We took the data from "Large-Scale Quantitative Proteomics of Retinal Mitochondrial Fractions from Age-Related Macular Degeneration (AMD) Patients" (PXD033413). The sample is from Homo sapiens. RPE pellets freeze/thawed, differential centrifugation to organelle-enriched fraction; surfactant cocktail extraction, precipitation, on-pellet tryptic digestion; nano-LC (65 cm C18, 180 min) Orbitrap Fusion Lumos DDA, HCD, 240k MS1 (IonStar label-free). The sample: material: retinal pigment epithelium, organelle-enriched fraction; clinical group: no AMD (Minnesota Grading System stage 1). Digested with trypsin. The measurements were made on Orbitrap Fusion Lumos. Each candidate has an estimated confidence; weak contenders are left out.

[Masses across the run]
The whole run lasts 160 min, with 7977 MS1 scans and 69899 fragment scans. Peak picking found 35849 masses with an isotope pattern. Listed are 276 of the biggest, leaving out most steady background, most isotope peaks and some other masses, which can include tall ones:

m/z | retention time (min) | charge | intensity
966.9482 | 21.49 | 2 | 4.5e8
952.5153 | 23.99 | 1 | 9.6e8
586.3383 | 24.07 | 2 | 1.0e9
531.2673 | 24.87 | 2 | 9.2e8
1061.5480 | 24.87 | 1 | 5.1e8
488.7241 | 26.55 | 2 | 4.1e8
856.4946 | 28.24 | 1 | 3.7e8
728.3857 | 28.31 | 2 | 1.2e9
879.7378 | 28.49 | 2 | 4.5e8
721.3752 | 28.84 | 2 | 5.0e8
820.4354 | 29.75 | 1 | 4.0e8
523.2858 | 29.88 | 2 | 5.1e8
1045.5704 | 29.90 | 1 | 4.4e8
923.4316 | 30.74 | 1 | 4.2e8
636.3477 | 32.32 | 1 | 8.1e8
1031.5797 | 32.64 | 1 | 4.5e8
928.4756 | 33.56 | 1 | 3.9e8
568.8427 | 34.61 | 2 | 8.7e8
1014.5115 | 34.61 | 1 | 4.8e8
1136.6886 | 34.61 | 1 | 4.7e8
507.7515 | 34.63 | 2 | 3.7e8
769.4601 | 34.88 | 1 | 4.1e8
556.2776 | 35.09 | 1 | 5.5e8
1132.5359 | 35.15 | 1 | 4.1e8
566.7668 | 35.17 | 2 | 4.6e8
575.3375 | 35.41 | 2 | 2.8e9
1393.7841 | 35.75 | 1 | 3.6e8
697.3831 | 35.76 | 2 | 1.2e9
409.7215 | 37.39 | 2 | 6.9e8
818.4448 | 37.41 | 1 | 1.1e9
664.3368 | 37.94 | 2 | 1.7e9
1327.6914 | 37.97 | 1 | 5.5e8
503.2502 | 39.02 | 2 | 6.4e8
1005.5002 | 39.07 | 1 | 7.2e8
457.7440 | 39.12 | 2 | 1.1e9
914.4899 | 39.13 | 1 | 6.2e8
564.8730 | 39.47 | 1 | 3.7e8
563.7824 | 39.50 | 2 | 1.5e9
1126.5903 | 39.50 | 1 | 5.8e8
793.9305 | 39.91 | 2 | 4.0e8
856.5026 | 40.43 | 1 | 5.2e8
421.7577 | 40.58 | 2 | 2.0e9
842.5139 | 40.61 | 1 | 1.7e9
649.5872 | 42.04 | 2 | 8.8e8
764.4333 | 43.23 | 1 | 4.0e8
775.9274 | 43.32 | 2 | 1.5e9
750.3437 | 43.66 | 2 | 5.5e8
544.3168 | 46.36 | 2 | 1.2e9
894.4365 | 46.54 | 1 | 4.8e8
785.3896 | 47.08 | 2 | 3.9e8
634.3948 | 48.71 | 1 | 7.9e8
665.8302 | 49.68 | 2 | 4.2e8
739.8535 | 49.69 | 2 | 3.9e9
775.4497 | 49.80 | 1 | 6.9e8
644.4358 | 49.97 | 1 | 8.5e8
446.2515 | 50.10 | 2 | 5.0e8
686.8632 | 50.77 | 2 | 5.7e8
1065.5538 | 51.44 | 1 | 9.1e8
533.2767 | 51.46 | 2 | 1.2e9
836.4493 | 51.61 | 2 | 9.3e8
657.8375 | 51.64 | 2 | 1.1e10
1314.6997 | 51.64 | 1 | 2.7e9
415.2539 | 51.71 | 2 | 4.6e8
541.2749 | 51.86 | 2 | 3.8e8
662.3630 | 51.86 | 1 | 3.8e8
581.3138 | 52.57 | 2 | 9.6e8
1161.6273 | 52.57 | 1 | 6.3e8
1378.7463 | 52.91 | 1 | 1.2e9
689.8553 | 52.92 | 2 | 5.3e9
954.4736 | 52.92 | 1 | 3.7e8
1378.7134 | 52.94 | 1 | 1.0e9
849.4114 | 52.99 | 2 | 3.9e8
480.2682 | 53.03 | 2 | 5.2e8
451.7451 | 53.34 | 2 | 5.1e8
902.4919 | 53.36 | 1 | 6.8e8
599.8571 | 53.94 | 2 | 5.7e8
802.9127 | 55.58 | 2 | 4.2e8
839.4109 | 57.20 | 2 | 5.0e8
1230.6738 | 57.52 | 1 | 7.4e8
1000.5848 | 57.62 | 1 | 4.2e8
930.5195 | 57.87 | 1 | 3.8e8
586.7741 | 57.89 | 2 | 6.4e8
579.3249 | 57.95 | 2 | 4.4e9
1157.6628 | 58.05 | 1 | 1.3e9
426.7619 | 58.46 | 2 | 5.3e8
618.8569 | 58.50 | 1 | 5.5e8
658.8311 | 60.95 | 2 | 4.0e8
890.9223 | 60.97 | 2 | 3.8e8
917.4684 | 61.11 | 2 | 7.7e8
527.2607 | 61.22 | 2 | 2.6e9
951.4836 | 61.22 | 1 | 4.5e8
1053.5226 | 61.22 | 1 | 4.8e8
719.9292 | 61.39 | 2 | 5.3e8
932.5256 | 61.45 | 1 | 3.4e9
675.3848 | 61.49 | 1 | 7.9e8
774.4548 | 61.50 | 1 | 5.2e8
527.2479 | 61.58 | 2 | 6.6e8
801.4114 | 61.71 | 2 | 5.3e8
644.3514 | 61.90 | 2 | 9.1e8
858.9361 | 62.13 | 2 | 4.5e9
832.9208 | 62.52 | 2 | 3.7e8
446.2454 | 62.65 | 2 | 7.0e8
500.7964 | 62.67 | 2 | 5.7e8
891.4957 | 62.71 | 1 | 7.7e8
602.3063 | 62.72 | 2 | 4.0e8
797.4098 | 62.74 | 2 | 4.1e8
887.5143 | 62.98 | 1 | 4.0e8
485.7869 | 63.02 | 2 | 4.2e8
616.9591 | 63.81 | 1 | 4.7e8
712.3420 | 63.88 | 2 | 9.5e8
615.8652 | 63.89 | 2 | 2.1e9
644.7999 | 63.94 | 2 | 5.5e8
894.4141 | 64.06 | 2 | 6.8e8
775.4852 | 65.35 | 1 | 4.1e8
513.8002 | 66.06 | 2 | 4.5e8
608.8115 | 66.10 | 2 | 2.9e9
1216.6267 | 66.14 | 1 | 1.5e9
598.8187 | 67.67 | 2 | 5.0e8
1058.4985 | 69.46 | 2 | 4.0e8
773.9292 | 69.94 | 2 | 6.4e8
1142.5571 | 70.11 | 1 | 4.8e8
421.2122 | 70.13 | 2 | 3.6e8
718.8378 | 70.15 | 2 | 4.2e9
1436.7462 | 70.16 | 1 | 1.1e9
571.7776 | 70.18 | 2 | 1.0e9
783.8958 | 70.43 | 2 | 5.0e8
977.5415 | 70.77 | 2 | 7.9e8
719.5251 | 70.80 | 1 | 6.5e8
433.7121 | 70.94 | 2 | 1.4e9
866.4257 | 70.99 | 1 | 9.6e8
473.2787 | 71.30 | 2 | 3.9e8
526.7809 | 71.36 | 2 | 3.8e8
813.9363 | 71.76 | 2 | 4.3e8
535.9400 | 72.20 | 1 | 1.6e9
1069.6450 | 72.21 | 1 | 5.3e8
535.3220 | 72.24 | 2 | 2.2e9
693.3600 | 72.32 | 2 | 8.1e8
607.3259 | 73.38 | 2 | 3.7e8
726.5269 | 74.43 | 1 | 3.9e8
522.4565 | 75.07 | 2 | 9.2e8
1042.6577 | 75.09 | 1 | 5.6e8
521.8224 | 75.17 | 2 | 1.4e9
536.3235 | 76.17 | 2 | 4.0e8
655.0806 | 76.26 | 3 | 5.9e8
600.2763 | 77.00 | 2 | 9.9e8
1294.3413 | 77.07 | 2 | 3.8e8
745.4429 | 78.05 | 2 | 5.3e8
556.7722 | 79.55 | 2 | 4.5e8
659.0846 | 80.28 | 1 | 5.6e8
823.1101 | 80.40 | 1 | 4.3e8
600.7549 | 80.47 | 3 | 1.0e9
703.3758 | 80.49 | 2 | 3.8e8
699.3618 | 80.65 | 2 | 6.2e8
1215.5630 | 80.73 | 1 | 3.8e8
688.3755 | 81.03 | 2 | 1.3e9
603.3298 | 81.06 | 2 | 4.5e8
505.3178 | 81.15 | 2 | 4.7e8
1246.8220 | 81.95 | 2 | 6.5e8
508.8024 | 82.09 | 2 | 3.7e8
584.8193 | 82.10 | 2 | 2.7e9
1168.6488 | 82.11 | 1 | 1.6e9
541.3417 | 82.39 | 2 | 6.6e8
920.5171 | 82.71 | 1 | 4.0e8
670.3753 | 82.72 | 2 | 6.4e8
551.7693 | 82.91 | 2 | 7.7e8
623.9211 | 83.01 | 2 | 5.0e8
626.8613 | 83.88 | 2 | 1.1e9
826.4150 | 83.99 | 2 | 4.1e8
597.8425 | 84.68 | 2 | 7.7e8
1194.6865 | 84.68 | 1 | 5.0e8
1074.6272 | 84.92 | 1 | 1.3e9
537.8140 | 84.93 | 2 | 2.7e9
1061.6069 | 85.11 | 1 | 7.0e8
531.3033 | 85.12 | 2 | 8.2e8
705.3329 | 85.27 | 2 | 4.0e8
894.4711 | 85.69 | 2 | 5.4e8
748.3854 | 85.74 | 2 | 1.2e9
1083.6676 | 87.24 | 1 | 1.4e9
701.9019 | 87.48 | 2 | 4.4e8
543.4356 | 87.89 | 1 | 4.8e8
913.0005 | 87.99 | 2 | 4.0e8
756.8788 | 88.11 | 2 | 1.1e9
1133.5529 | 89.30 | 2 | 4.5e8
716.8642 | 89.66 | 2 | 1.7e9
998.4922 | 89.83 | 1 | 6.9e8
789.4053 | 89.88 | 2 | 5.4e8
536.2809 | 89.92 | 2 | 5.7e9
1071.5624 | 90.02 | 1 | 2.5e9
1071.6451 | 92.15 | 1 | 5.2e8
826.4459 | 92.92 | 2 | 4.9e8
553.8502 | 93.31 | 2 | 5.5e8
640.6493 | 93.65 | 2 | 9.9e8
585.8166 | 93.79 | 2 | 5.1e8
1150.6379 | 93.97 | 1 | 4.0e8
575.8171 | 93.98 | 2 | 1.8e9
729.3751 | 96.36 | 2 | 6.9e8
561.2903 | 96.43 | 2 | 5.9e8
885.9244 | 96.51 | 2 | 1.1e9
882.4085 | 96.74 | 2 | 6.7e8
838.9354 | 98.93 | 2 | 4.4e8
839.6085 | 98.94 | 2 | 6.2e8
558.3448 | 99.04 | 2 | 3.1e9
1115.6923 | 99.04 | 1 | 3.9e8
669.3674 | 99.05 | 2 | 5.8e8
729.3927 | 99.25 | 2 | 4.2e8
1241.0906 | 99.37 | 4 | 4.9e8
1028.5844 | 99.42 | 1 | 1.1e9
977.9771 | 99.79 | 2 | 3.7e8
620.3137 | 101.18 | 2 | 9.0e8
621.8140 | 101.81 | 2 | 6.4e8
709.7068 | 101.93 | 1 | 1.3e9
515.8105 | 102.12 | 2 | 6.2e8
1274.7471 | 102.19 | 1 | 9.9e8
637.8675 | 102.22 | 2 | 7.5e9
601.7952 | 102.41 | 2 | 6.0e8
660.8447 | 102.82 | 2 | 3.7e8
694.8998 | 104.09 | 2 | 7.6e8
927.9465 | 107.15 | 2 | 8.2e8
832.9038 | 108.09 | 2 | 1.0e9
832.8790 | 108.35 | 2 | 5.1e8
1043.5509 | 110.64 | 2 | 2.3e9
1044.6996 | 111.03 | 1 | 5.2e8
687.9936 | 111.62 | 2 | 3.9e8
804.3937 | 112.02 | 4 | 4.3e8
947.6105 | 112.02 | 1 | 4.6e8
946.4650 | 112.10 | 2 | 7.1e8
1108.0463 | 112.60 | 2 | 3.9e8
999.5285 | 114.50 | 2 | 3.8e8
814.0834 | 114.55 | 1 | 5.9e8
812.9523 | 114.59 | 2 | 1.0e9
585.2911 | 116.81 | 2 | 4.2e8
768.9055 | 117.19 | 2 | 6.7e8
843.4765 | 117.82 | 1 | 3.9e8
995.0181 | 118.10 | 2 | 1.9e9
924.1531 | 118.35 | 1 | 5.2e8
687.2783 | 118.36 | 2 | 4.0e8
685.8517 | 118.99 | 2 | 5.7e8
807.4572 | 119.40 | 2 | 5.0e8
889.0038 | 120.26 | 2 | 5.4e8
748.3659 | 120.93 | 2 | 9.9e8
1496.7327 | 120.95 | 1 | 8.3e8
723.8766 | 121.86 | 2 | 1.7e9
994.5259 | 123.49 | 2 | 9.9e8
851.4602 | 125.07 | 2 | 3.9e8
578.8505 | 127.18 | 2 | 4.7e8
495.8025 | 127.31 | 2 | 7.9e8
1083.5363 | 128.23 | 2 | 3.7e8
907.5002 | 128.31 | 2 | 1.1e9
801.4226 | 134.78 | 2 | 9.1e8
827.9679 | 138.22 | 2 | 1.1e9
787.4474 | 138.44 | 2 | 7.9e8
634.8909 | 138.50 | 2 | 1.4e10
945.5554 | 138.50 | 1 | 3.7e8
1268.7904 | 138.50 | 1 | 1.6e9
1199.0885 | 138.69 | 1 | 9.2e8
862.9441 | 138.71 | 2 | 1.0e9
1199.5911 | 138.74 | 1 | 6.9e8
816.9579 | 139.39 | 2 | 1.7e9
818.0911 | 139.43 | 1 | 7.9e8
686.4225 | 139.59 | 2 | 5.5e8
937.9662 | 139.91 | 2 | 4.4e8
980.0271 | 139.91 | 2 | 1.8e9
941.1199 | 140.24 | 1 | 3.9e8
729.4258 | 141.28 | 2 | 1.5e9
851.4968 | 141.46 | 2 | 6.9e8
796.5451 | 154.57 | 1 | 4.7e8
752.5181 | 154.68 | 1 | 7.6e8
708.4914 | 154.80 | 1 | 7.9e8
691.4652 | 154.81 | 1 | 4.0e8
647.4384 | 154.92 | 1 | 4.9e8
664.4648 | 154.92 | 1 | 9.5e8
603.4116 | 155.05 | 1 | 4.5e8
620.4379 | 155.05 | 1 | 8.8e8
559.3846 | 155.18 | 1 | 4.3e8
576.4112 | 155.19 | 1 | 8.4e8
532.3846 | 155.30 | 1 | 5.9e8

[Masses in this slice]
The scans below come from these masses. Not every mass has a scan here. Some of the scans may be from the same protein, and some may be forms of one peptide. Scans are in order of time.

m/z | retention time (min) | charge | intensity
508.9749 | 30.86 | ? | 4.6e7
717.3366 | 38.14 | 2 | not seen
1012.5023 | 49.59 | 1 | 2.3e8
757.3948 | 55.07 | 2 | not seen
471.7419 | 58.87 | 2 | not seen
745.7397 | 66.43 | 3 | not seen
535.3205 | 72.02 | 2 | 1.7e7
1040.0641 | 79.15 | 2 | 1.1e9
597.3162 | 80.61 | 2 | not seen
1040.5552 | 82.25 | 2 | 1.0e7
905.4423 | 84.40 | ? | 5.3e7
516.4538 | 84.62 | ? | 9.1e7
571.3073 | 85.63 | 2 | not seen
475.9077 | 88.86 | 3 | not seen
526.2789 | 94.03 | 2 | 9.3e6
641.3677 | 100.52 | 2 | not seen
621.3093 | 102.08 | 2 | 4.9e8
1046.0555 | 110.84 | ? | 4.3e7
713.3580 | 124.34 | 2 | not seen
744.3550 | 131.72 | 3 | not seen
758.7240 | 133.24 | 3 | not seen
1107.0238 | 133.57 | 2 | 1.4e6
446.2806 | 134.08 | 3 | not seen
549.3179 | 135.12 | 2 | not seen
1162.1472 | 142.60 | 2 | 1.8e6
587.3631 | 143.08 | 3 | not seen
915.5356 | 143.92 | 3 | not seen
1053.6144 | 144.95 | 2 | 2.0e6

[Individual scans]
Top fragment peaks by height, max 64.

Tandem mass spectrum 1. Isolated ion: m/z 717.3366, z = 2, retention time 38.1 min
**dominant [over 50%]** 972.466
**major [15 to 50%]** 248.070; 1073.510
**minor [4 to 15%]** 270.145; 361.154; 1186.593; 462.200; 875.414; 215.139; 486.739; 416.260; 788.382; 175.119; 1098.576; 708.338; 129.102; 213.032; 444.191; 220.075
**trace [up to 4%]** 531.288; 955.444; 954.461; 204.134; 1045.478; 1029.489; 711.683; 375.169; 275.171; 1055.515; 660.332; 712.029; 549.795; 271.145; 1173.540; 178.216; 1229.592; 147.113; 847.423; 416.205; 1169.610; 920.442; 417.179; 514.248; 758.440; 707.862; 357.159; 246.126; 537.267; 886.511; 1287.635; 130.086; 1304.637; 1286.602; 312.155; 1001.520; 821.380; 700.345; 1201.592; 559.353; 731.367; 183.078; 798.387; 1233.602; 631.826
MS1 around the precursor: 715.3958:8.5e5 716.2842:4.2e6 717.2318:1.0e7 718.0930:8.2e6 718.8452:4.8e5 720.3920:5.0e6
Fragment matches:
y(1)+ +R	175.119
y(3)+ +LQ	416.260
y(4)+ +D	531.288
y(5)+ +E	660.332
y(6)+ +A	731.367
y(7)+ +G	788.382
y(8)+ +S	875.414
y(9)+ +P	972.466
y(9)++	486.739
y(10)+ +T	1073.510
y(10)++	537.267
y(11)+ +L	1186.593
b(2)+ +SC[Carbamidomethyl]	248.070
b(3)+ +L	361.154
b(4)+ +T	462.200
y(9)-H2O+	954.461
y(9)-NH3+	955.444
y(10)-H2O+	1055.515
b(4)-H2O+	444.191
a(2)+	220.075
prec-H2O++	708.338
internal LT	215.139
internal C[Carbamidomethyl]LT-H2O	357.159
internal C[Carbamidomethyl]LT	375.169
Proposed sequence: SC[Carbamidomethyl]LTPSGAEDLQR
Estimated confidence: 0.99

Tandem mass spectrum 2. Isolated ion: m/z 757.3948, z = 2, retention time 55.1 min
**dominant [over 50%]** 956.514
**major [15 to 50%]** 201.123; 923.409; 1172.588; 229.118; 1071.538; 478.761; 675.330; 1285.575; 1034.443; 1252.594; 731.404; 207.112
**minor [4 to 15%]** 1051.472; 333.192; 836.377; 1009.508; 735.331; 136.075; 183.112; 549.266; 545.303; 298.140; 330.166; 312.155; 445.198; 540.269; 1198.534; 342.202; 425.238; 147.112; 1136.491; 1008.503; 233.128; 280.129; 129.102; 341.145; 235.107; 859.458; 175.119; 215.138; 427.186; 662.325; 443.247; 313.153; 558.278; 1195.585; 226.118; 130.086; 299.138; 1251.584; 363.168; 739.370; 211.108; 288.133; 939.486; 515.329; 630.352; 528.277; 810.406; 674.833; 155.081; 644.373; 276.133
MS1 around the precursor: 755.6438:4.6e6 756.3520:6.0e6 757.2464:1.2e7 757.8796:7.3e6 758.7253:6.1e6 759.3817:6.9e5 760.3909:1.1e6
Fragment matches:
y(1)+ +K	147.112
y(5)+	545.303
y(6)+ +V	644.373
y(7)+ +S	731.404
y(8)+ +Q	859.458
y(9)+ +P	956.514
y(9)++	478.761
y(10)+ +D	1071.538
y(11)+ +T	1172.588
b(2)+ +LD	229.118
b(3)+ +I	342.202
b(4)+ +T	443.247
b(5)+ +D	558.278
y(1)-H2O+	129.102
y(1)-NH3+	130.086
y(5)-NH3+	528.277
y(9)-NH3+	939.486
b(2)-H2O+	211.108
b(4)-H2O+	425.238
b(5)-H2O+	540.269
a(2)+	201.123
internal IT	215.138
internal PQ	226.118
internal DIT-H2O	312.155
internal PQS	313.153
internal DIT	330.166
internal DPQ	341.145
Proposed sequence: LDITDPQSVQQAAK
Estimated confidence: 0.99

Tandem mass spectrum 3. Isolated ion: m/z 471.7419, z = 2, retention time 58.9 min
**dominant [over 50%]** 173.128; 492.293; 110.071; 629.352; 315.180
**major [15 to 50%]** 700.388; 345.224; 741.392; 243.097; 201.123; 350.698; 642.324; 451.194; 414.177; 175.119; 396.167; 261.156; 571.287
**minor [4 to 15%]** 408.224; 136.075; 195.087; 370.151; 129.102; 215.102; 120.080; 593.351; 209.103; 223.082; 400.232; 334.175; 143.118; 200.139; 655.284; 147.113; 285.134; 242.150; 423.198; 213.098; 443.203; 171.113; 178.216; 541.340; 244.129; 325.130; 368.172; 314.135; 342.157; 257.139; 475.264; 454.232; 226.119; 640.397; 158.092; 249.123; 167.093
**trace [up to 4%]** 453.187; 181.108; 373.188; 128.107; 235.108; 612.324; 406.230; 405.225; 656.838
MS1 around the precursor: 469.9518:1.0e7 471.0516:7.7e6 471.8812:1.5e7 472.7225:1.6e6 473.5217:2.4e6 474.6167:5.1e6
Fragment matches:
y(1)+ +R	175.119
y(3)+ +GI	345.224
y(4)+ +F	492.293
y(5)+ +H	629.352
y(5)++	315.180
y(6)+ +A	700.388
y(6)++	350.698
y(7)++ +V	400.232
b(2)+ +[Formyl]-DV	243.097
b(3)+ +A	314.135
b(4)+ +H	451.194
b(6)+ +FG	655.284
y(1)-NH3+	158.092
y(4)-NH3+	475.264
y(5)-NH3+	612.324
a(2)+	215.102
a(4)+	423.198
internal VA-CO	143.118
internal VA	171.113
internal AH-CO	181.108
internal AH	209.103
internal HF-CO	257.139
internal HF	285.134
internal HFG	342.157
H immonium	110.071
F immonium	120.080
Proposed sequence: [Formyl]-DVAHFGIR
Estimated confidence: 0.85

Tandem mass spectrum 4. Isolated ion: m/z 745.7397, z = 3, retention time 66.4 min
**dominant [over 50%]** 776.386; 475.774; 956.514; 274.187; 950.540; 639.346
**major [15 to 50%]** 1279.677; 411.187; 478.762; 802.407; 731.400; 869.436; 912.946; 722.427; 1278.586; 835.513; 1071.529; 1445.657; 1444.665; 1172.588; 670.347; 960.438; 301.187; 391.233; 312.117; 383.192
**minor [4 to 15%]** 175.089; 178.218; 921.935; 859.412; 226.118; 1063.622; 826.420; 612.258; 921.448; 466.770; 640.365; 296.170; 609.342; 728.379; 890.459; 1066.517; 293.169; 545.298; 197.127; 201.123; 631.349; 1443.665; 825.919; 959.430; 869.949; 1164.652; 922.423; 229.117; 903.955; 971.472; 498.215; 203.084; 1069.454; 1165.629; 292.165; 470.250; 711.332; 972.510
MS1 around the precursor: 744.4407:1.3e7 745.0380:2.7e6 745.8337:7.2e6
Relative to scan 2, this peptide measures about 721.42 Da heavier. Shared peaks include scan 2's y(5)+, y(7)+, y(9)+, y(9)++, y(10)+ and y(11)+. Shifted by that mass: that scan's b(2)+ to 950.540 (b(8)+ here), b(3)+ to 1063.622 (b(9)+ here), b(4)+ to 1164.652 (b(10)+ here), b(5)+ to 1279.677 (b(11)+ here).
Fragment matches:
y(5)+	545.298
y(7)+ +SV	731.400
y(9)+ +PQ	956.514
y(9)++	478.762
y(10)+ +D	1071.529
y(11)+ +T	1172.588
b(5)+	609.342
b(6)+ +L	722.427
b(7)+ +L	835.513
b(8)+ +D	950.540
b(8)++	475.774
b(9)+ +I	1063.622
b(10)+ +T	1164.652
b(11)+ +D	1279.677
y(2)-NH3+	201.123
y(9)-NH3++	470.250
b(5)-H2O++	296.170
b(8)-H2O++	466.770
b(11)-H2O++	631.349
Proposed sequence: RLHTTLLDITDPQSVQQAAK
Estimated confidence: 0.90

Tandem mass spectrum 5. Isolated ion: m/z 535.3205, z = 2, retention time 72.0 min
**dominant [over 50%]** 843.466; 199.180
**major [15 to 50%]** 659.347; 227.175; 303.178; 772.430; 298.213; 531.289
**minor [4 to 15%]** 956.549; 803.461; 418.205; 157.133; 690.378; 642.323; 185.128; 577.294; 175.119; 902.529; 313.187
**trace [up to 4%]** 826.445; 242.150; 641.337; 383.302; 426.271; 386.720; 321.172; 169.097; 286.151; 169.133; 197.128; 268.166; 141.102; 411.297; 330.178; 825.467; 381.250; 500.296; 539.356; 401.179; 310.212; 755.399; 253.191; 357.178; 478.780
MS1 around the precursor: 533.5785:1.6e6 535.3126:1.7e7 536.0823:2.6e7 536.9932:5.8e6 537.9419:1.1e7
Fragment matches:
y(1)+ +R	175.119
y(2)+ +Q	303.178
y(3)+ +D	418.205
y(4)+ +L	531.289
y(5)+ +Q	659.347
y(5)++	330.178
y(6)+ +L	772.430
y(6)++	386.720
y(7)+ +A	843.466
y(8)+ +L	956.549
y(8)++	478.780
b(2)+ +LL	227.175
b(3)+ +A	298.213
b(4)+ +L	411.297
b(5)+ +Q	539.356
y(2)-NH3+	286.151
y(3)-NH3+	401.179
y(5)-H2O+	641.337
y(5)-NH3+	642.323
y(5)-H2O++	321.172
y(6)-NH3+	755.399
y(7)-NH3+	826.445
a(2)+	199.180
a(4)+	383.302
internal LA-CO	157.133
internal LA	185.128
internal LQ	242.150
internal ALQ	313.187
internal QLD	357.178
internal LALQ	426.271
Proposed sequence: LLALQLDQR
Estimated confidence: 0.99

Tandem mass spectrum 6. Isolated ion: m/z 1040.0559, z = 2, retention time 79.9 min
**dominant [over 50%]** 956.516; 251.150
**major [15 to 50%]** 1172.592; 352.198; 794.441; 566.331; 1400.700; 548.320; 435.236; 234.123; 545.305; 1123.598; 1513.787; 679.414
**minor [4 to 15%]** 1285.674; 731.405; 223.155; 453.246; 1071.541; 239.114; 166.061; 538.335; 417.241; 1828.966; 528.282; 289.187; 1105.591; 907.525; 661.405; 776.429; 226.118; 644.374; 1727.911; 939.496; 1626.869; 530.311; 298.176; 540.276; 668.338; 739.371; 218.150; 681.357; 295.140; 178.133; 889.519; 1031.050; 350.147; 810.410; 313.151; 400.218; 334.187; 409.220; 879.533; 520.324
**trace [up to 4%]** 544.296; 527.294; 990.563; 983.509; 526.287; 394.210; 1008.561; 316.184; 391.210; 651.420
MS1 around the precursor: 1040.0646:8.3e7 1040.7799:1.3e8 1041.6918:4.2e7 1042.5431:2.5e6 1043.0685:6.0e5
Relative to scan 4, this peptide measures about 156.10 Da lighter. The peaks in common include that scan's y(5)+, y(7)+, y(9)+, y(10)+ and y(11)+. Moved by the same mass: that scan's b(5)+ to 453.246 (b(4)+ here), b(6)+ to 566.331 (b(5)+ here), b(7)+ to 679.414 (b(6)+ here), b(8)+ to 794.441 (b(7)+ here), b(9)+ to 907.525 (b(8)+ here).
Fragment matches:
y(2)+ +AK	218.150
y(3)+ +A	289.187
y(5)+ +QQ	545.305
y(6)+ +V	644.374
y(7)+ +S	731.405
y(9)+ +PQ	956.516
y(10)+ +D	1071.541
y(11)+ +T	1172.592
y(12)+ +I	1285.674
y(13)+ +D	1400.700
y(14)+ +L	1513.787
y(15)+ +L	1626.869
y(16)+ +T	1727.911
y(17)+ +T	1828.966
y(18)++ +H	983.509
b(2)+ +LH	251.150
b(3)+ +T	352.198
b(4)+ +T	453.246
b(5)+ +L	566.331
b(6)+ +L	679.414
b(7)+ +D	794.441
b(8)+ +I	907.525
b(10)+ +TD	1123.598
y(4)-NH3+	400.218
y(5)-NH3+	528.282
y(9)-NH3+	939.496
b(3)-H2O+	334.187
b(4)-H2O+	435.236
b(5)-H2O+	548.320
b(6)-H2O+	661.405
b(7)-H2O+	776.429
b(8)-H2O+	889.519
b(9)-H2O+	990.563
b(10)-H2O+	1105.591
a(2)+	223.155
a(5)+	538.335
a(6)+	651.420
a(8)+	879.533
prec-H2O++	1031.050
internal PQ	226.118
internal HT	239.114
internal PQS-H2O	295.140
internal PQS	313.151
internal PQSVQ	540.276
internal PQSVQQ	668.338
Proposed sequence: LHTTLLDITDPQSVQQAAK
Estimated confidence: 0.99

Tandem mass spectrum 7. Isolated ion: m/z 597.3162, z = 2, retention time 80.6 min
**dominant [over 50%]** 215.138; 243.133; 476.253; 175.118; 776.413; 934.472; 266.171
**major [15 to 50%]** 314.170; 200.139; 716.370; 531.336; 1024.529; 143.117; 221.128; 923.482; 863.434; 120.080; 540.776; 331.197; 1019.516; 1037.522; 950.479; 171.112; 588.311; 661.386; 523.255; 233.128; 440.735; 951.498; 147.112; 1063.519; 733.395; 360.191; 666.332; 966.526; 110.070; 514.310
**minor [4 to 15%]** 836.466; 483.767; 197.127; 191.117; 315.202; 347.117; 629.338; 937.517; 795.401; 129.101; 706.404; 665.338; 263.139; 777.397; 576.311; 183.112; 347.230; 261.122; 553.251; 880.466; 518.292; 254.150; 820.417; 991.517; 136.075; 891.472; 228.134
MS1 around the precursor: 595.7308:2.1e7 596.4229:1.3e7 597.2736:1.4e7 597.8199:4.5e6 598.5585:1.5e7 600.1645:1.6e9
Fragment matches:
y(1)+ +R	175.118
y(4)+ +SLR	531.336
y(6)+ +SD	733.395
y(7)+ +F	880.466
y(7)++	440.735
y(8)+ +A	951.498
y(8)++	476.253
y(9)++ +E	540.776
b(2)+ +LE	243.133
b(3)+ +A	314.170
b(9)+	1019.516
y(4)-NH3+	514.310
y(5)-NH3+	629.338
y(6)-NH3+	716.370
y(7)-NH3+	863.434
y(8)-NH3+	934.472
y(9)-NH3+	1063.519
a(2)+	215.138
a(9)+	991.517
prec-H2O++	588.311
F immonium	120.080
Proposed sequence: LEAFSDSLRR
Estimated confidence: 0.99

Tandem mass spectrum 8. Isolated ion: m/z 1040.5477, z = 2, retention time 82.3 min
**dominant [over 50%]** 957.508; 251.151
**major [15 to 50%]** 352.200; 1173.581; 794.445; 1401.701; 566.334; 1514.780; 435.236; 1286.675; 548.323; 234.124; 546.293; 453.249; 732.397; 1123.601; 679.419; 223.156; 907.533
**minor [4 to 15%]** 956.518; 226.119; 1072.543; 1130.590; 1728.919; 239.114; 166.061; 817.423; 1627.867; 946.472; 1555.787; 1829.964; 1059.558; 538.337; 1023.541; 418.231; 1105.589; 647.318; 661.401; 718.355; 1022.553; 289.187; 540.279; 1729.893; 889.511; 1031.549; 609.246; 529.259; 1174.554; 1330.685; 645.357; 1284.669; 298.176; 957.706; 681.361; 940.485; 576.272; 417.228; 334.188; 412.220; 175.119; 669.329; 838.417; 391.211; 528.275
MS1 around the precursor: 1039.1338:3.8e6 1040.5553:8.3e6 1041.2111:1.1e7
Relative to scan 6, the neutral mass is about 0.98 Da heavier. The peaks in common include that scan's b(3)+, b(4)+, b(5)+, b(6)+, b(7)+, b(8)+, b(10)+ and y(3)+. Shifted by that mass: that scan's y(5)+ to 546.293, y(6)+ to 645.357, y(7)+ to 732.397, y(9)+ to 957.508, y(10)+ to 1072.543.
Fragment matches:
y(3)+ +AAK	289.187
y(4)+ +Q[Deamidated]	418.231
y(5)+ +Q	546.293
y(6)+ +V	645.357
y(7)+ +S	732.397
y(9)+ +PQ	957.508
y(10)+ +D	1072.543
y(11)+ +T	1173.581
y(12)+ +I	1286.675
y(13)+ +D	1401.701
y(14)+ +L	1514.780
y(15)+ +L	1627.867
y(16)+ +T	1728.919
y(17)+ +T	1829.964
b(2)+ +LH	251.151
b(3)+ +T	352.200
b(4)+ +T	453.249
b(5)+ +L	566.334
b(6)+ +L	679.419
b(7)+ +D	794.445
b(8)+ +I	907.533
b(10)+ +TD	1123.601
y(5)-NH3+	529.259
y(9)-NH3+	940.485
b(3)-H2O+	334.188
b(4)-H2O+	435.236
b(5)-H2O+	548.323
b(6)-H2O+	661.401
b(8)-H2O+	889.511
b(10)-H2O+	1105.589
a(2)+	223.156
a(5)+	538.337
prec-H2O++	1031.549
internal PQ	226.119
internal HT	239.114
internal PQSV	412.220
internal PQSVQ	540.279
internal PQSVQQ[Deamidated]	669.329
Proposed sequence: LHTTLLDITDPQSVQQ[Deamidated]AAK
Estimated confidence: 0.95

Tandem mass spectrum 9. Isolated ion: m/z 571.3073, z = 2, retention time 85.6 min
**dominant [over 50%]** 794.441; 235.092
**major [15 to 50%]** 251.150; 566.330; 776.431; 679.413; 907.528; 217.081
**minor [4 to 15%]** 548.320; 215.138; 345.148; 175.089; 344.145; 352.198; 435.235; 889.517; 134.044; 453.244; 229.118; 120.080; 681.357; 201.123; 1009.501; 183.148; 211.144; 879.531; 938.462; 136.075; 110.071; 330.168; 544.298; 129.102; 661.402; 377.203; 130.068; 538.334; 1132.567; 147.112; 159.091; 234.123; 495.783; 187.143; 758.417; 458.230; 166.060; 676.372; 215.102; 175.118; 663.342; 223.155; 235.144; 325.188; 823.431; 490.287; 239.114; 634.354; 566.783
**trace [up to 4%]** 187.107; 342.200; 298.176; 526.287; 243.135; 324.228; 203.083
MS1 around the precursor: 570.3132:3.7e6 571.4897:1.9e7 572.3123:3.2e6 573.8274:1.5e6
Relative to scan 6, this peptide measures about 937.50 Da lighter. The peaks in common include that scan's b(2)+, b(3)+, b(4)+, b(5)+, b(6)+, b(7)+ and b(8)+. Moved by the same mass: that scan's y(10)+ to 134.044 (y(1)+ here), y(11)+ to 235.092 (y(2)+ here).
Fragment matches:
y(1)+ +D	134.044
y(2)+ +T	235.092
b(2)+ +LH	251.150
b(3)+ +T	352.198
b(4)+ +T	453.244
b(5)+ +L	566.330
b(6)+ +L	679.413
b(7)+ +D	794.441
b(8)+ +I	907.528
y(2)-H2O+	217.081
y(3)-H2O+	330.168
b(4)-H2O+	435.235
b(5)-H2O+	548.320
b(6)-H2O+	661.402
b(7)-H2O+	776.431
b(8)-H2O+	889.517
b(9)-H2O++	495.783
a(2)+	223.155
a(5)+	538.334
a(8)+	879.531
internal TL-CO	187.143
internal LD-CO	201.123
internal TL	215.138
internal LD	229.118
internal HT	239.114
internal LLD	342.200
H immonium	110.071
Proposed sequence: LHTTLLDITD
Estimated confidence: 0.99

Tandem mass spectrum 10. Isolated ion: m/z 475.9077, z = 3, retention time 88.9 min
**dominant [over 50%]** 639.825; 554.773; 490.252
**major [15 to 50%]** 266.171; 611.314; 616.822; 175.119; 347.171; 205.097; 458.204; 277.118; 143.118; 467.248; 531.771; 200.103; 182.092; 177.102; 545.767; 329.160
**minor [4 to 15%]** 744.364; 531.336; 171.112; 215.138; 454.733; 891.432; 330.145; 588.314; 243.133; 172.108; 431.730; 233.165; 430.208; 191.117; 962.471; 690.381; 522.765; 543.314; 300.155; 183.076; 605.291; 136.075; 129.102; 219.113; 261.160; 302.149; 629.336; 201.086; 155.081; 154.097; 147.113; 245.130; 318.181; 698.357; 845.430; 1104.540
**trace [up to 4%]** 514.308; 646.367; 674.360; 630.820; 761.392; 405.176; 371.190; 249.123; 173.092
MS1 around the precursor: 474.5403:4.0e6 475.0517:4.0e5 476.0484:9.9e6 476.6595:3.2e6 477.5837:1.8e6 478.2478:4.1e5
Fragment matches:
y(1)+ +R	175.119
y(4)+ +SLR	531.336
y(4)++	266.171
y(5)+ +D	646.367
y(6)+ +S[Formyl]	761.392
y(7)++ +F	454.733
y(8)++ +A	490.252
y(9)++ +E	554.773
y(10)++ +L	611.314
y(11)++ +G	639.825
b(2)+ +FG	205.097
b(3)+ +L	318.181
y(4)-NH3+	514.308
y(5)-NH3+	629.336
y(6)-NH3+	744.364
y(7)-NH3+	891.432
y(8)-NH3+	962.471
y(9)-H2O++	545.767
y(11)-H2O++	630.820
a(2)+	177.102
internal GL-CO	143.118
internal GL	171.112
internal EA-CO	173.092
internal EA-H2O	183.076
internal AF-CO	191.117
internal EA	201.086
internal LE-CO	215.138
internal AF	219.113
internal LE	243.133
internal GLE	300.155
internal GLEA	371.190
Proposed sequence: FGLEAFS[Formyl]DSLRR
Estimated confidence: 0.90

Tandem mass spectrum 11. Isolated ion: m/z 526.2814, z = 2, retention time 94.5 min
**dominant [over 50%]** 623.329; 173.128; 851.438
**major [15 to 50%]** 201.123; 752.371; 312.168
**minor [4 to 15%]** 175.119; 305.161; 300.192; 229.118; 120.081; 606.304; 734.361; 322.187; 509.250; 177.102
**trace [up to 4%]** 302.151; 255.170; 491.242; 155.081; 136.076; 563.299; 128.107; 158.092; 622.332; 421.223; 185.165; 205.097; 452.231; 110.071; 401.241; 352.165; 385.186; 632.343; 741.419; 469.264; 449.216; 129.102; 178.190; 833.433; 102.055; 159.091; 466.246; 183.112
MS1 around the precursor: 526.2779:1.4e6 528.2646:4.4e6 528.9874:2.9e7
Fragment matches:
y(1)+ +R	175.119
y(2)+ +F	322.187
y(5)+ +PGF	623.329
y(5)++	312.168
y(6)+ +E	752.371
y(7)+ +V	851.438
b(2)+ +SI	201.123
b(3)+ +V	300.192
y(1)-NH3+	158.092
y(2)-NH3+	305.161
y(3)-NH3+	452.231
y(4)-NH3+	509.250
y(5)-NH3+	606.304
y(6)-H2O+	734.361
y(7)-H2O+	833.433
b(2)-H2O+	183.112
a(2)+	173.128
internal PG	155.081
internal GF-CO	177.102
internal GF	205.097
internal VE	229.118
internal PGF	302.151
internal GFF	352.165
internal PGFF	449.216
E immonium	102.055
F immonium	120.081
Proposed sequence: SIVEPGFFR
Estimated confidence: 0.99

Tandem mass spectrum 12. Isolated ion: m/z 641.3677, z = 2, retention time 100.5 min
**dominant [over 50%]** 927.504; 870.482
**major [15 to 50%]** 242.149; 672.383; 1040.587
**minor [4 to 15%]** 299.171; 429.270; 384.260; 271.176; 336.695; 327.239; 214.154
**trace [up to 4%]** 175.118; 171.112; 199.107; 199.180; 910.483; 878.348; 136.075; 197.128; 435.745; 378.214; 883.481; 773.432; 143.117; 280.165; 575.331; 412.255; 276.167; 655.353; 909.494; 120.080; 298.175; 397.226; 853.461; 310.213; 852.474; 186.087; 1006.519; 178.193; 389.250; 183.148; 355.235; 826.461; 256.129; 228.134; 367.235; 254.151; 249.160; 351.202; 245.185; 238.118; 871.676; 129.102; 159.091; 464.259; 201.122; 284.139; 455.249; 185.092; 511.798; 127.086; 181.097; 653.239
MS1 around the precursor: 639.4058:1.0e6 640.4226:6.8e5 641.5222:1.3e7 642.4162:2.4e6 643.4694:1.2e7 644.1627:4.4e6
Fragment matches:
y(1)+ +R	175.118
y(2)+ +T	276.167
y(3)+ +L	389.250
y(4)+ +W	575.331
y(5)+ +P	672.383
y(6)+ +T	773.432
y(7)+ +P	870.482
y(7)++	435.745
y(8)+ +G	927.504
y(8)++	464.259
y(9)+ +I	1040.587
b(3)+ +AGI	242.149
b(4)+ +I	355.235
b(5)+ +G	412.255
y(5)-NH3+	655.353
y(6)-H2O++	378.214
y(7)-H2O+	852.474
y(7)-NH3+	853.461
y(8)-H2O+	909.494
y(8)-NH3+	910.483
y(8)-H2O++	455.249
y(9)-H2O++	511.798
a(3)+	214.154
a(4)+	327.239
a(5)+	384.260
internal GI-CO	143.117
internal GI	171.112
internal PT-H2O	181.097
internal PT	199.107
internal GPT-H2O	238.118
internal GPT	256.129
internal PW	284.139
internal PWL	397.226
W immonium	159.091
Proposed sequence: AGIIGPTPWLTR
Estimated confidence: 0.99

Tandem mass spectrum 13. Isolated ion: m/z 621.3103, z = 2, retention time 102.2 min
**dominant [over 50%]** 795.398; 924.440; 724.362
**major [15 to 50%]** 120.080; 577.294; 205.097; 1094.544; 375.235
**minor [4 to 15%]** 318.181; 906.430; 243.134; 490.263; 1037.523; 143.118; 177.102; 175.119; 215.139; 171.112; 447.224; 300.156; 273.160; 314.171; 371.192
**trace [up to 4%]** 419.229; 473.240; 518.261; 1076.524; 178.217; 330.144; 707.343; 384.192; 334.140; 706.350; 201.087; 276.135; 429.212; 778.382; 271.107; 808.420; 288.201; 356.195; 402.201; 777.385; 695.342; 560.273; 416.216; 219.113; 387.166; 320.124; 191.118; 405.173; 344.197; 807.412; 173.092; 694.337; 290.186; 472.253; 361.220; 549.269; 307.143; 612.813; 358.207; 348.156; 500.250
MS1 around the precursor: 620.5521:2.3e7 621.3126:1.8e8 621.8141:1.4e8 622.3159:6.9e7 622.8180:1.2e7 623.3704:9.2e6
Compared with scan 10, this peptide measures about 184.10 Da lighter. The peaks in common include that scan's b(2)+, b(3)+ and y(1)+. Moved by the same mass: scan 10's y(6)+ to 577.294 (y(5)+ here).
Fragment matches:
y(1)+ +R	175.119
y(2)+ +L	288.201
y(3)+ +S	375.235
y(4)+ +D	490.263
y(5)+ +S	577.294
y(6)+ +F	724.362
y(7)+ +A	795.398
y(8)+ +E	924.440
y(9)+ +L	1037.523
y(10)+ +G	1094.544
b(2)+ +FG	205.097
b(3)+ +L	318.181
b(4)+ +E	447.224
b(5)+ +A	518.261
y(3)-NH3+	358.207
y(4)-H2O+	472.253
y(4)-NH3+	473.240
y(6)-H2O+	706.350
y(7)-H2O+	777.385
y(8)-H2O+	906.430
b(4)-H2O+	429.212
b(5)-H2O+	500.250
a(2)+	177.102
a(3)+	290.186
a(4)+	419.229
internal GL-CO	143.118
internal GL	171.112
internal EA-CO	173.092
internal AF-CO	191.118
internal EA	201.087
internal LE-CO	215.139
internal AF	219.113
internal LE	243.134
internal GLE	300.156
internal LEA	314.171
internal EAF-H2O	330.144
internal EAF	348.156
internal GLEA	371.192
F immonium	120.080
Proposed sequence: FGLEAFSDSLR
Estimated confidence: 0.99

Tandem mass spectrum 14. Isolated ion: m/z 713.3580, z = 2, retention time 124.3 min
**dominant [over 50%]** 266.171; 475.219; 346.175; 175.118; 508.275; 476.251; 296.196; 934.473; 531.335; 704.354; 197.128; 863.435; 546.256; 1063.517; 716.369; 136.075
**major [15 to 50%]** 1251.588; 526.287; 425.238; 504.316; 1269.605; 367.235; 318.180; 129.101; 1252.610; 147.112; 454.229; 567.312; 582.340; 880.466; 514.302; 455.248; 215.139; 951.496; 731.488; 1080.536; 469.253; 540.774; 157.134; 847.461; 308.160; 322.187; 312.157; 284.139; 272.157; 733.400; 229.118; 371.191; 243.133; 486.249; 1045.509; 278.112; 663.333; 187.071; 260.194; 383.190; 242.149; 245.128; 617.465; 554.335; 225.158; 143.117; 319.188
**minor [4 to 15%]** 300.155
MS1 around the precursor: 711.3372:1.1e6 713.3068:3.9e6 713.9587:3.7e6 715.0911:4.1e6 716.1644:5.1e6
Compared with scan 7, the neutral mass is about 232.08 Da heavier. Recurring here: scan 7's y(1)+, y(4)+, y(6)+, y(7)+, y(8)+, y(8)++ and y(9)++. Moved by the same mass: scan 7's b(2)+ to 475.219 (b(4)+ here), b(3)+ to 546.256 (b(5)+ here), b(9)+ to 1251.588 (b(11)+ here).
Fragment matches:
y(1)+ +R	175.118
y(4)+ +SLR	531.335
y(6)+ +SD	733.400
y(7)+ +F	880.466
y(8)+ +A	951.496
y(8)++	476.251
y(9)+ +E	1080.536
y(9)++	540.774
b(3)+ +[Formyl]-FGL	346.175
b(4)+ +E	475.219
b(5)+ +A	546.256
b(11)+	1251.588
y(4)-NH3+	514.302
y(6)-NH3+	716.369
y(7)-NH3+	863.435
y(8)-NH3+	934.473
y(9)-NH3+	1063.517
a(3)+	318.180
prec-H2O++	704.354
internal LE-CO	215.139
internal LE	243.133
internal GLE	300.155
internal GLEA	371.191
Proposed sequence: [Formyl]-FGLEAFSDSLRR
Estimated confidence: 0.90

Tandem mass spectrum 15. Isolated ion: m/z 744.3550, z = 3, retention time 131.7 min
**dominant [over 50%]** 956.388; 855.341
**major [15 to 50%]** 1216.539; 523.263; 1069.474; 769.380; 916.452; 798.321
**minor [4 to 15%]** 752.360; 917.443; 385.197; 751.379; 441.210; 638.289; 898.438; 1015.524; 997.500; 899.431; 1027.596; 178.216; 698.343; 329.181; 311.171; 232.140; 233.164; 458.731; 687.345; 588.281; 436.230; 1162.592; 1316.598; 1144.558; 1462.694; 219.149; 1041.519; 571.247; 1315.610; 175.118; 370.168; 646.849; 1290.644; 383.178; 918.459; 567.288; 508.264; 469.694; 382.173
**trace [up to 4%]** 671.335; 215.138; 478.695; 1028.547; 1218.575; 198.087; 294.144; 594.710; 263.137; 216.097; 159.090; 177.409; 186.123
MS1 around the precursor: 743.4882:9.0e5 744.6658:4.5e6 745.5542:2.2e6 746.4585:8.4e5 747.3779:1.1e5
Fragment matches:
y(1)+ +R	175.118
y(2)+ +G	232.140
y(4)+ +GF	436.230
y(5)+ +S	523.263
y(6)+ +D	638.289
y(7)+ +C[Carbamidomethyl]	798.321
y(8)+ +G	855.341
y(9)+ +T	956.388
y(9)++	478.695
y(10)+ +I	1069.474
y(11)+ +F	1216.539
y(12)+ +V	1315.610
y(13)+ +F	1462.694
b(2)+ +QS	216.097
b(3)+ +L	329.181
b(7)+	698.343
b(8)+ +A	769.380
b(9)+ +F	916.452
b(10)+ +V	1015.524
b(11)+ +F	1162.592
y(9)-H2O++	469.694
b(2)-H2O+	198.087
b(3)-H2O+	311.171
b(8)-H2O+	751.379
b(8)-NH3+	752.360
b(9)-H2O+	898.438
b(9)-NH3+	899.431
b(10)-H2O+	997.500
internal IT	215.138
internal PASNA	441.210
internal PASNAF	588.281
Proposed sequence: QSLPASNAFVFITGC[Carbamidomethyl]DSGFGR
Estimated confidence: 0.99

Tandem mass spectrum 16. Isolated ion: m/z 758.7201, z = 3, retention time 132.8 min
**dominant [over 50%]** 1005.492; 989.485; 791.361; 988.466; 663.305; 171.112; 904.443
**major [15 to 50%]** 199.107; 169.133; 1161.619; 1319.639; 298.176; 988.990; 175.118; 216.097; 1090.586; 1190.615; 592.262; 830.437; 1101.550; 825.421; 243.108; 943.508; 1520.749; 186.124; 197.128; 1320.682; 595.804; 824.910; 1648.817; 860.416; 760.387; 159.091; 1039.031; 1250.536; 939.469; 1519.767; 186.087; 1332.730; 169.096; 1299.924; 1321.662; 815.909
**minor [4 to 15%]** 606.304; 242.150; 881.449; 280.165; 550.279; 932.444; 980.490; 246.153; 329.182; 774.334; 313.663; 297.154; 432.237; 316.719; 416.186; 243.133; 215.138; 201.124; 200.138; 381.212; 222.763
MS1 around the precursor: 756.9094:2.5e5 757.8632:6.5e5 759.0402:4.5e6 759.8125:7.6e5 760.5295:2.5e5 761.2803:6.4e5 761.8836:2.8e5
Fragment matches:
y(1)+ +R	175.118
y(2)+ +A	246.153
y(3)+ +W	432.237
y(4)+ +C[Carbamidomethyl]	592.262
y(5)+ +A	663.305
y(6)+ +Q	791.361
y(7)+ +L	904.443
y(8)+ +T	1005.492
y(9)+ +K[Carbamidomethyl]	1190.615
y(9)++	595.804
y(10)+ +E	1319.639
y(12)+ +SL	1519.767
y(12)++	760.387
y(13)+ +E	1648.817
y(13)++	824.910
y(14)++ +L	881.449
y(16)++ +TN	988.990
b(2)+ +TP	199.107
b(3)+ +V	298.176
y(6)-NH3+	774.334
y(8)-NH3+	988.466
y(13)-H2O++	815.909
y(16)-NH3++	980.490
b(3)-H2O+	280.165
b(4)-H2O+	381.212
a(2)+	171.112
internal PV-CO	169.133
internal PV	197.128
internal VT	201.124
internal TL	215.138
internal TN	216.097
internal LQ	242.150
internal LE	243.133
internal TNL	329.182
W immonium	159.091
y(16)++ M+1	989.485
Proposed sequence: TPVTNLESLEK[Carbamidomethyl]TLQAC[Carbamidomethyl]WAR
Estimated confidence: 0.90

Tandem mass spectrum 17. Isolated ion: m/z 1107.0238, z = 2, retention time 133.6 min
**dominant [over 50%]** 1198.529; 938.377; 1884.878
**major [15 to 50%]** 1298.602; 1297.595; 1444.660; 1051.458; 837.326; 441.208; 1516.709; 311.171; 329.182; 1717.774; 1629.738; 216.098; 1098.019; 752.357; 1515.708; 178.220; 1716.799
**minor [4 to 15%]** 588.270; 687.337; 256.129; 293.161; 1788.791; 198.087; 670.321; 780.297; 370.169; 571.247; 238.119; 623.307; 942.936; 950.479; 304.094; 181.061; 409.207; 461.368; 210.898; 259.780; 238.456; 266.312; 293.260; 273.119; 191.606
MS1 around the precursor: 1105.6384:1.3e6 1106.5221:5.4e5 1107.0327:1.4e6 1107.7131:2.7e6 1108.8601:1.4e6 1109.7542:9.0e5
Against scan 15, the neutral mass is about 18.01 Da lighter. Recurring here: scan 15's b(2)+ and b(3)+. Shifted by that mass: that scan's y(7)+ to 780.297, y(8)+ to 837.326, y(9)+ to 938.377, y(10)+ to 1051.458, y(11)+ to 1198.529.
Fragment matches:
y(7)+	780.297
y(8)+ +G	837.326
y(9)+ +T	938.377
y(10)+ +I	1051.458
y(11)+ +F	1198.529
y(12)+ +V	1297.595
y(13)+ +F	1444.660
y(14)+ +A	1515.708
y(15)+ +N	1629.738
y(16)+ +S	1716.799
y(18)+ +PA	1884.878
y(18)++	942.936
b(2)+ +QS	216.098
b(3)+ +L	329.182
b(2)-H2O+	198.087
b(3)-H2O+	311.171
b(4)-NH3+	409.207
b(8)-NH3+	752.357
prec-H2O++	1098.019
internal PAS-H2O	238.119
internal PAS	256.129
internal ASN	273.119
internal PASN	370.169
internal PASNA	441.208
y(12)+ M+1	1298.602
y(14)+ M+1	1516.709
Proposed sequence: QSLPASNAFVFITGC[Carbamidomethyl]D[Dehydrated]SGFGR
Estimated confidence: 0.60
Lower-ranked matches: QSLPASNAFVFITGC[Carbamidomethyl]DS[Dehydrated]GFGR (confidence 0.20)

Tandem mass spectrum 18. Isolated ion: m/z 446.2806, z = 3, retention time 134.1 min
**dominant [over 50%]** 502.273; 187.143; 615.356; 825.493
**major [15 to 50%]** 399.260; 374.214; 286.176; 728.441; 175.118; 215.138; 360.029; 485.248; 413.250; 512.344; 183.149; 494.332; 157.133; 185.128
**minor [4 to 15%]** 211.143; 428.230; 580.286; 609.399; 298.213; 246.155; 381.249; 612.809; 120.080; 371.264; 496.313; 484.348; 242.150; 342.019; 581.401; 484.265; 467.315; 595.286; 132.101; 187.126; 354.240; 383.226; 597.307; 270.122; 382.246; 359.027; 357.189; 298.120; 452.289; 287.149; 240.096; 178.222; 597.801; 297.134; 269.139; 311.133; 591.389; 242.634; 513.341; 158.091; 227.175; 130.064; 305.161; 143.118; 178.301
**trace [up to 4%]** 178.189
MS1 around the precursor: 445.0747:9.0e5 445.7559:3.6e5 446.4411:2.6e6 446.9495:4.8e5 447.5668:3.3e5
Fragment matches:
y(1)+ +R	175.118
y(2)+ +A	246.155
y(3)+ +Q	374.214
y(4)+ +Q	502.273
y(5)+ +L	615.356
y(6)+ +L	728.441
y(7)+ +P	825.493
y(7)++	413.250
b(2)+ +TL	215.138
b(3)+ +A	286.176
b(4)+ +L	399.260
b(5)+ +L	512.344
b(6)+ +P	609.399
y(1)-NH3+	158.091
y(3)-NH3+	357.189
y(4)-H2O+	484.265
y(4)-NH3+	485.248
b(4)-H2O+	381.249
b(5)-H2O+	494.332
b(6)-H2O+	591.389
a(2)+	187.143
a(4)+	371.264
a(5)+	484.348
a(6)+	581.401
internal LA-CO	157.133
internal LP-CO	183.149
internal LA	185.128
internal LP	211.143
internal LL	227.175
internal LQ	242.150
internal LAL	298.213
internal PLLQ	452.289
Proposed sequence: TLALLPLLQQAR
Estimated confidence: 0.99

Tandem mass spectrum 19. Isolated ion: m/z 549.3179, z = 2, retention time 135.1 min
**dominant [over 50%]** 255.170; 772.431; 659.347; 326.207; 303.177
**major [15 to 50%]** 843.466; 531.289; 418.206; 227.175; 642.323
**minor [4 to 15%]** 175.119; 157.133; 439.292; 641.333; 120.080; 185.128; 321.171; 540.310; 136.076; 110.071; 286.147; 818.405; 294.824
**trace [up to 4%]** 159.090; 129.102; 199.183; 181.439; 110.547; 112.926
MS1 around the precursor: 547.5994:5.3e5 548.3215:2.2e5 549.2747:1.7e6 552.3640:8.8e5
Relative to scan 5, this peptide measures about 27.99 Da heavier. Shared peaks include scan 5's y(1)+, y(2)+, y(3)+, y(4)+, y(5)+, y(6)+ and y(7)+. Shifted by that mass: scan 5's b(2)+ to 255.170, b(3)+ to 326.207, b(4)+ to 439.292.
Fragment matches:
y(1)+ +R	175.119
y(2)+ +Q	303.177
y(3)+ +D	418.206
y(4)+ +L	531.289
y(5)+ +Q	659.347
y(6)+ +L	772.431
y(7)+ +A	843.466
b(2)+ +[Formyl]-LL	255.170
b(3)+ +A	326.207
b(4)+ +L	439.292
y(2)-NH3+	286.147
y(5)-H2O+	641.333
y(5)-NH3+	642.323
y(5)-H2O++	321.171
a(2)+	227.175
prec-H2O++	540.310
internal LA-CO	157.133
internal LA	185.128
Proposed sequence: [Formyl]-LLALQLDQR
Estimated confidence: 0.90

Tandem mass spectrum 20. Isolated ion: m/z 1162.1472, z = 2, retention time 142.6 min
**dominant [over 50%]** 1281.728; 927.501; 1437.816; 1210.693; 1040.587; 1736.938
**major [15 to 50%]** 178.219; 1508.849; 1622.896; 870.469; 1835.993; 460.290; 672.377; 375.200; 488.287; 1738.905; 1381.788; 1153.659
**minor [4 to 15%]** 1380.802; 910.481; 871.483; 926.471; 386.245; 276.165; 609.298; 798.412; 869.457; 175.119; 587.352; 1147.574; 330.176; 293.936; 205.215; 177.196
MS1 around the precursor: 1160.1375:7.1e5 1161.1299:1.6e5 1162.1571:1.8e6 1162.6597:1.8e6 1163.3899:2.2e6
Compared with scan 12, this peptide measures about 1041.56 Da heavier. Shared peaks include scan 12's y(1)+, y(2)+, y(5)+, y(7)+, y(8)+ and y(9)+.
Fragment matches:
y(1)+ +R	175.119
y(2)+ +T	276.165
y(5)+ +PWL	672.377
y(7)+ +PT	870.469
y(8)+ +G	927.501
y(9)+ +I	1040.587
y(10)+ +I	1153.659
y(11)+ +G	1210.693
y(12)+ +A	1281.728
y(13)+ +V	1380.802
y(14)+ +G	1437.816
y(15)+ +A	1508.849
y(16)+ +N	1622.896
y(17)+ +N	1736.938
y(18)+ +V	1835.993
b(4)+	375.200
b(5)+ +L	488.287
b(6)+ +V	587.352
y(8)-NH3+	910.481
b(8)-NH3+	798.412
b(9)-NH3+	869.457
b(10)-NH3+	926.471
a(5)+	460.290
Proposed sequence: GLFGLVNNAGVAGIIGPTPWLTR
Estimated confidence: 0.99

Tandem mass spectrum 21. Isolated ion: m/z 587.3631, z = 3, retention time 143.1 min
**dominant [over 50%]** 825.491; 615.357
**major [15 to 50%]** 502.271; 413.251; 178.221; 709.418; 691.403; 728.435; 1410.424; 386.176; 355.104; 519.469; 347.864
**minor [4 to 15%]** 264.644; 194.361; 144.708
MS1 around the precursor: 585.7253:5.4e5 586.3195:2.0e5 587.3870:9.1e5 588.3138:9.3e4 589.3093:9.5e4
Against scan 18, the neutral mass is about 423.25 Da heavier. Recurring here: that scan's y(4)+, y(5)+, y(6)+, y(7)+ and y(7)++. Moved by the same mass: scan 18's b(3)+ to 709.418 (b(8)+ here).
Fragment matches:
y(4)+	502.271
y(5)+ +L	615.357
y(6)+ +L	728.435
y(7)+ +P	825.491
y(7)++	413.251
b(8)+	709.418
b(8)-H2O+	691.403
Proposed sequence: GPIGVTLALLPLLQQAR
Estimated confidence: 0.90

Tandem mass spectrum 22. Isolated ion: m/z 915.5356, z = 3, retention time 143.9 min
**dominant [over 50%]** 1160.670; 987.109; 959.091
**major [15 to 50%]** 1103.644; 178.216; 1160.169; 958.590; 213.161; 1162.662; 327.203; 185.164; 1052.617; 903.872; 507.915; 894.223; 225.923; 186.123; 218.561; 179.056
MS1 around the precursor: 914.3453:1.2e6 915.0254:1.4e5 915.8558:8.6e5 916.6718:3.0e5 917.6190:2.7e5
Fragment matches:
y(18)++	958.590
y(19)++ +G	987.109
y(20)++ +M	1052.617
y(22)++ +NT	1160.169
b(2)+ +VL	213.161
b(3)+ +N	327.203
a(2)+	185.164
y(18)++ M+1	959.091
y(22)++ M+1	1160.670
Proposed sequence: VLNVNTMGPIGVTLALLPLLQQARGR
Estimated confidence: 0.60

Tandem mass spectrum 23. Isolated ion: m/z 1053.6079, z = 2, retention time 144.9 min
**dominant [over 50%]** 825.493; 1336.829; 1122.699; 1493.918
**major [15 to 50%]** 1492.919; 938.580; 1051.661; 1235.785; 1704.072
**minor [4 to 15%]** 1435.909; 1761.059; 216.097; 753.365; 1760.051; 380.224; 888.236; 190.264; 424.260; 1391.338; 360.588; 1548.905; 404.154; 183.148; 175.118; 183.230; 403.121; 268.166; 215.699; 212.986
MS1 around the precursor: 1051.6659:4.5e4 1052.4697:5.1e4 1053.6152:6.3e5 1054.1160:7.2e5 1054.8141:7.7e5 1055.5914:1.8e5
Fragment matches:
y(1)+ +R	175.118
y(7)+	825.493
y(8)+ +L	938.580
y(9)+ +L	1051.661
y(10)+ +A	1122.699
y(11)+ +L	1235.785
y(12)+ +T	1336.829
y(13)+ +V	1435.909
y(14)+ +G	1492.919
y(17)+ +GPI	1760.051
b(2)+ +NT	216.097
b(4)+ +MG	404.154
b(8)-NH3+	753.365
internal GPI	268.166
y(14)+ M+1	1493.918
y(17)+ M+1	1761.059
Proposed sequence: NTMGPIGVTLALLPLLQQAR
Estimated confidence: 0.99

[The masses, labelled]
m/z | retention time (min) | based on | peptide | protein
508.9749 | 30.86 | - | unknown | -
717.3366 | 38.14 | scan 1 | SC[Carbamidomethyl]LTPSGAEDLQR | RDH5
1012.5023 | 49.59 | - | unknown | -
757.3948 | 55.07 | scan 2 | LDITDPQSVQQAAK | RDH5
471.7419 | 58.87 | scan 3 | [Formyl]-DVAHFGIR | RDH5
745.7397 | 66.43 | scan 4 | RLHTTLLDITDPQSVQQAAK | RDH5
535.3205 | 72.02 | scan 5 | LLALQLDQR | RDH5
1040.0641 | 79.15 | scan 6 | LHTTLLDITDPQSVQQAAK | RDH5
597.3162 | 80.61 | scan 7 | LEAFSDSLRR | RDH5
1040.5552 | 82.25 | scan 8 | LHTTLLDITDPQSVQQ[Deamidated]AAK | RDH5
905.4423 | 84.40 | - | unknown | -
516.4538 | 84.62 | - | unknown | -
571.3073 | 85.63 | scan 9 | LHTTLLDITD | RDH5
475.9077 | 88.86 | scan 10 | FGLEAFS[Formyl]DSLRR | RDH5
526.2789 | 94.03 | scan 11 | SIVEPGFFR | RDH5
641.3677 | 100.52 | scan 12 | AGIIGPTPWLTR | RDH5
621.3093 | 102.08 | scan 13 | FGLEAFSDSLR | RDH5
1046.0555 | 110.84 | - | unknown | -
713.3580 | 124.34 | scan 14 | [Formyl]-FGLEAFSDSLRR | RDH5
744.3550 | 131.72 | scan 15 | QSLPASNAFVFITGC[Carbamidomethyl]DSGFGR | RDH5
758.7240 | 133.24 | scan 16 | TPVTNLESLEK[Carbamidomethyl]TLQAC[Carbamidomethyl]WAR | RDH5
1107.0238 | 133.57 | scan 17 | QSLPASNAFVFITGC[Carbamidomethyl]D[Dehydrated]SGFGR (site uncertain) | RDH5
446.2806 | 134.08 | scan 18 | TLALLPLLQQAR | RDH5
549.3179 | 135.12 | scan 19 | [Formyl]-LLALQLDQR | RDH5
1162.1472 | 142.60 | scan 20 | GLFGLVNNAGVAGIIGPTPWLTR | RDH5
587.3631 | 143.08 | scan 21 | GPIGVTLALLPLLQQAR | RDH5
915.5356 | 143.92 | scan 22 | VLNVNTMGPIGVTLALLPLLQQARGR (uncertain) | RDH5, if the peptide is right
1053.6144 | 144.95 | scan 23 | NTMGPIGVTLALLPLLQQAR | RDH5

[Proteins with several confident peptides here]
- Scans 1, 2, 3, 4, 5, 6, 7, 8, 9, 10, 11, 12, 13, 14, 15, 16, 17, 18, 19, 20, 21 and 23: 18 peptides of Retinol dehydrogenase 5 (RDH5, Q92781). These scans cover residues 22-51, 58-70, 75-94, 104-126, 136-155, 180-199 and 201-228 of its 318 residues. Scan 22 may belong here too.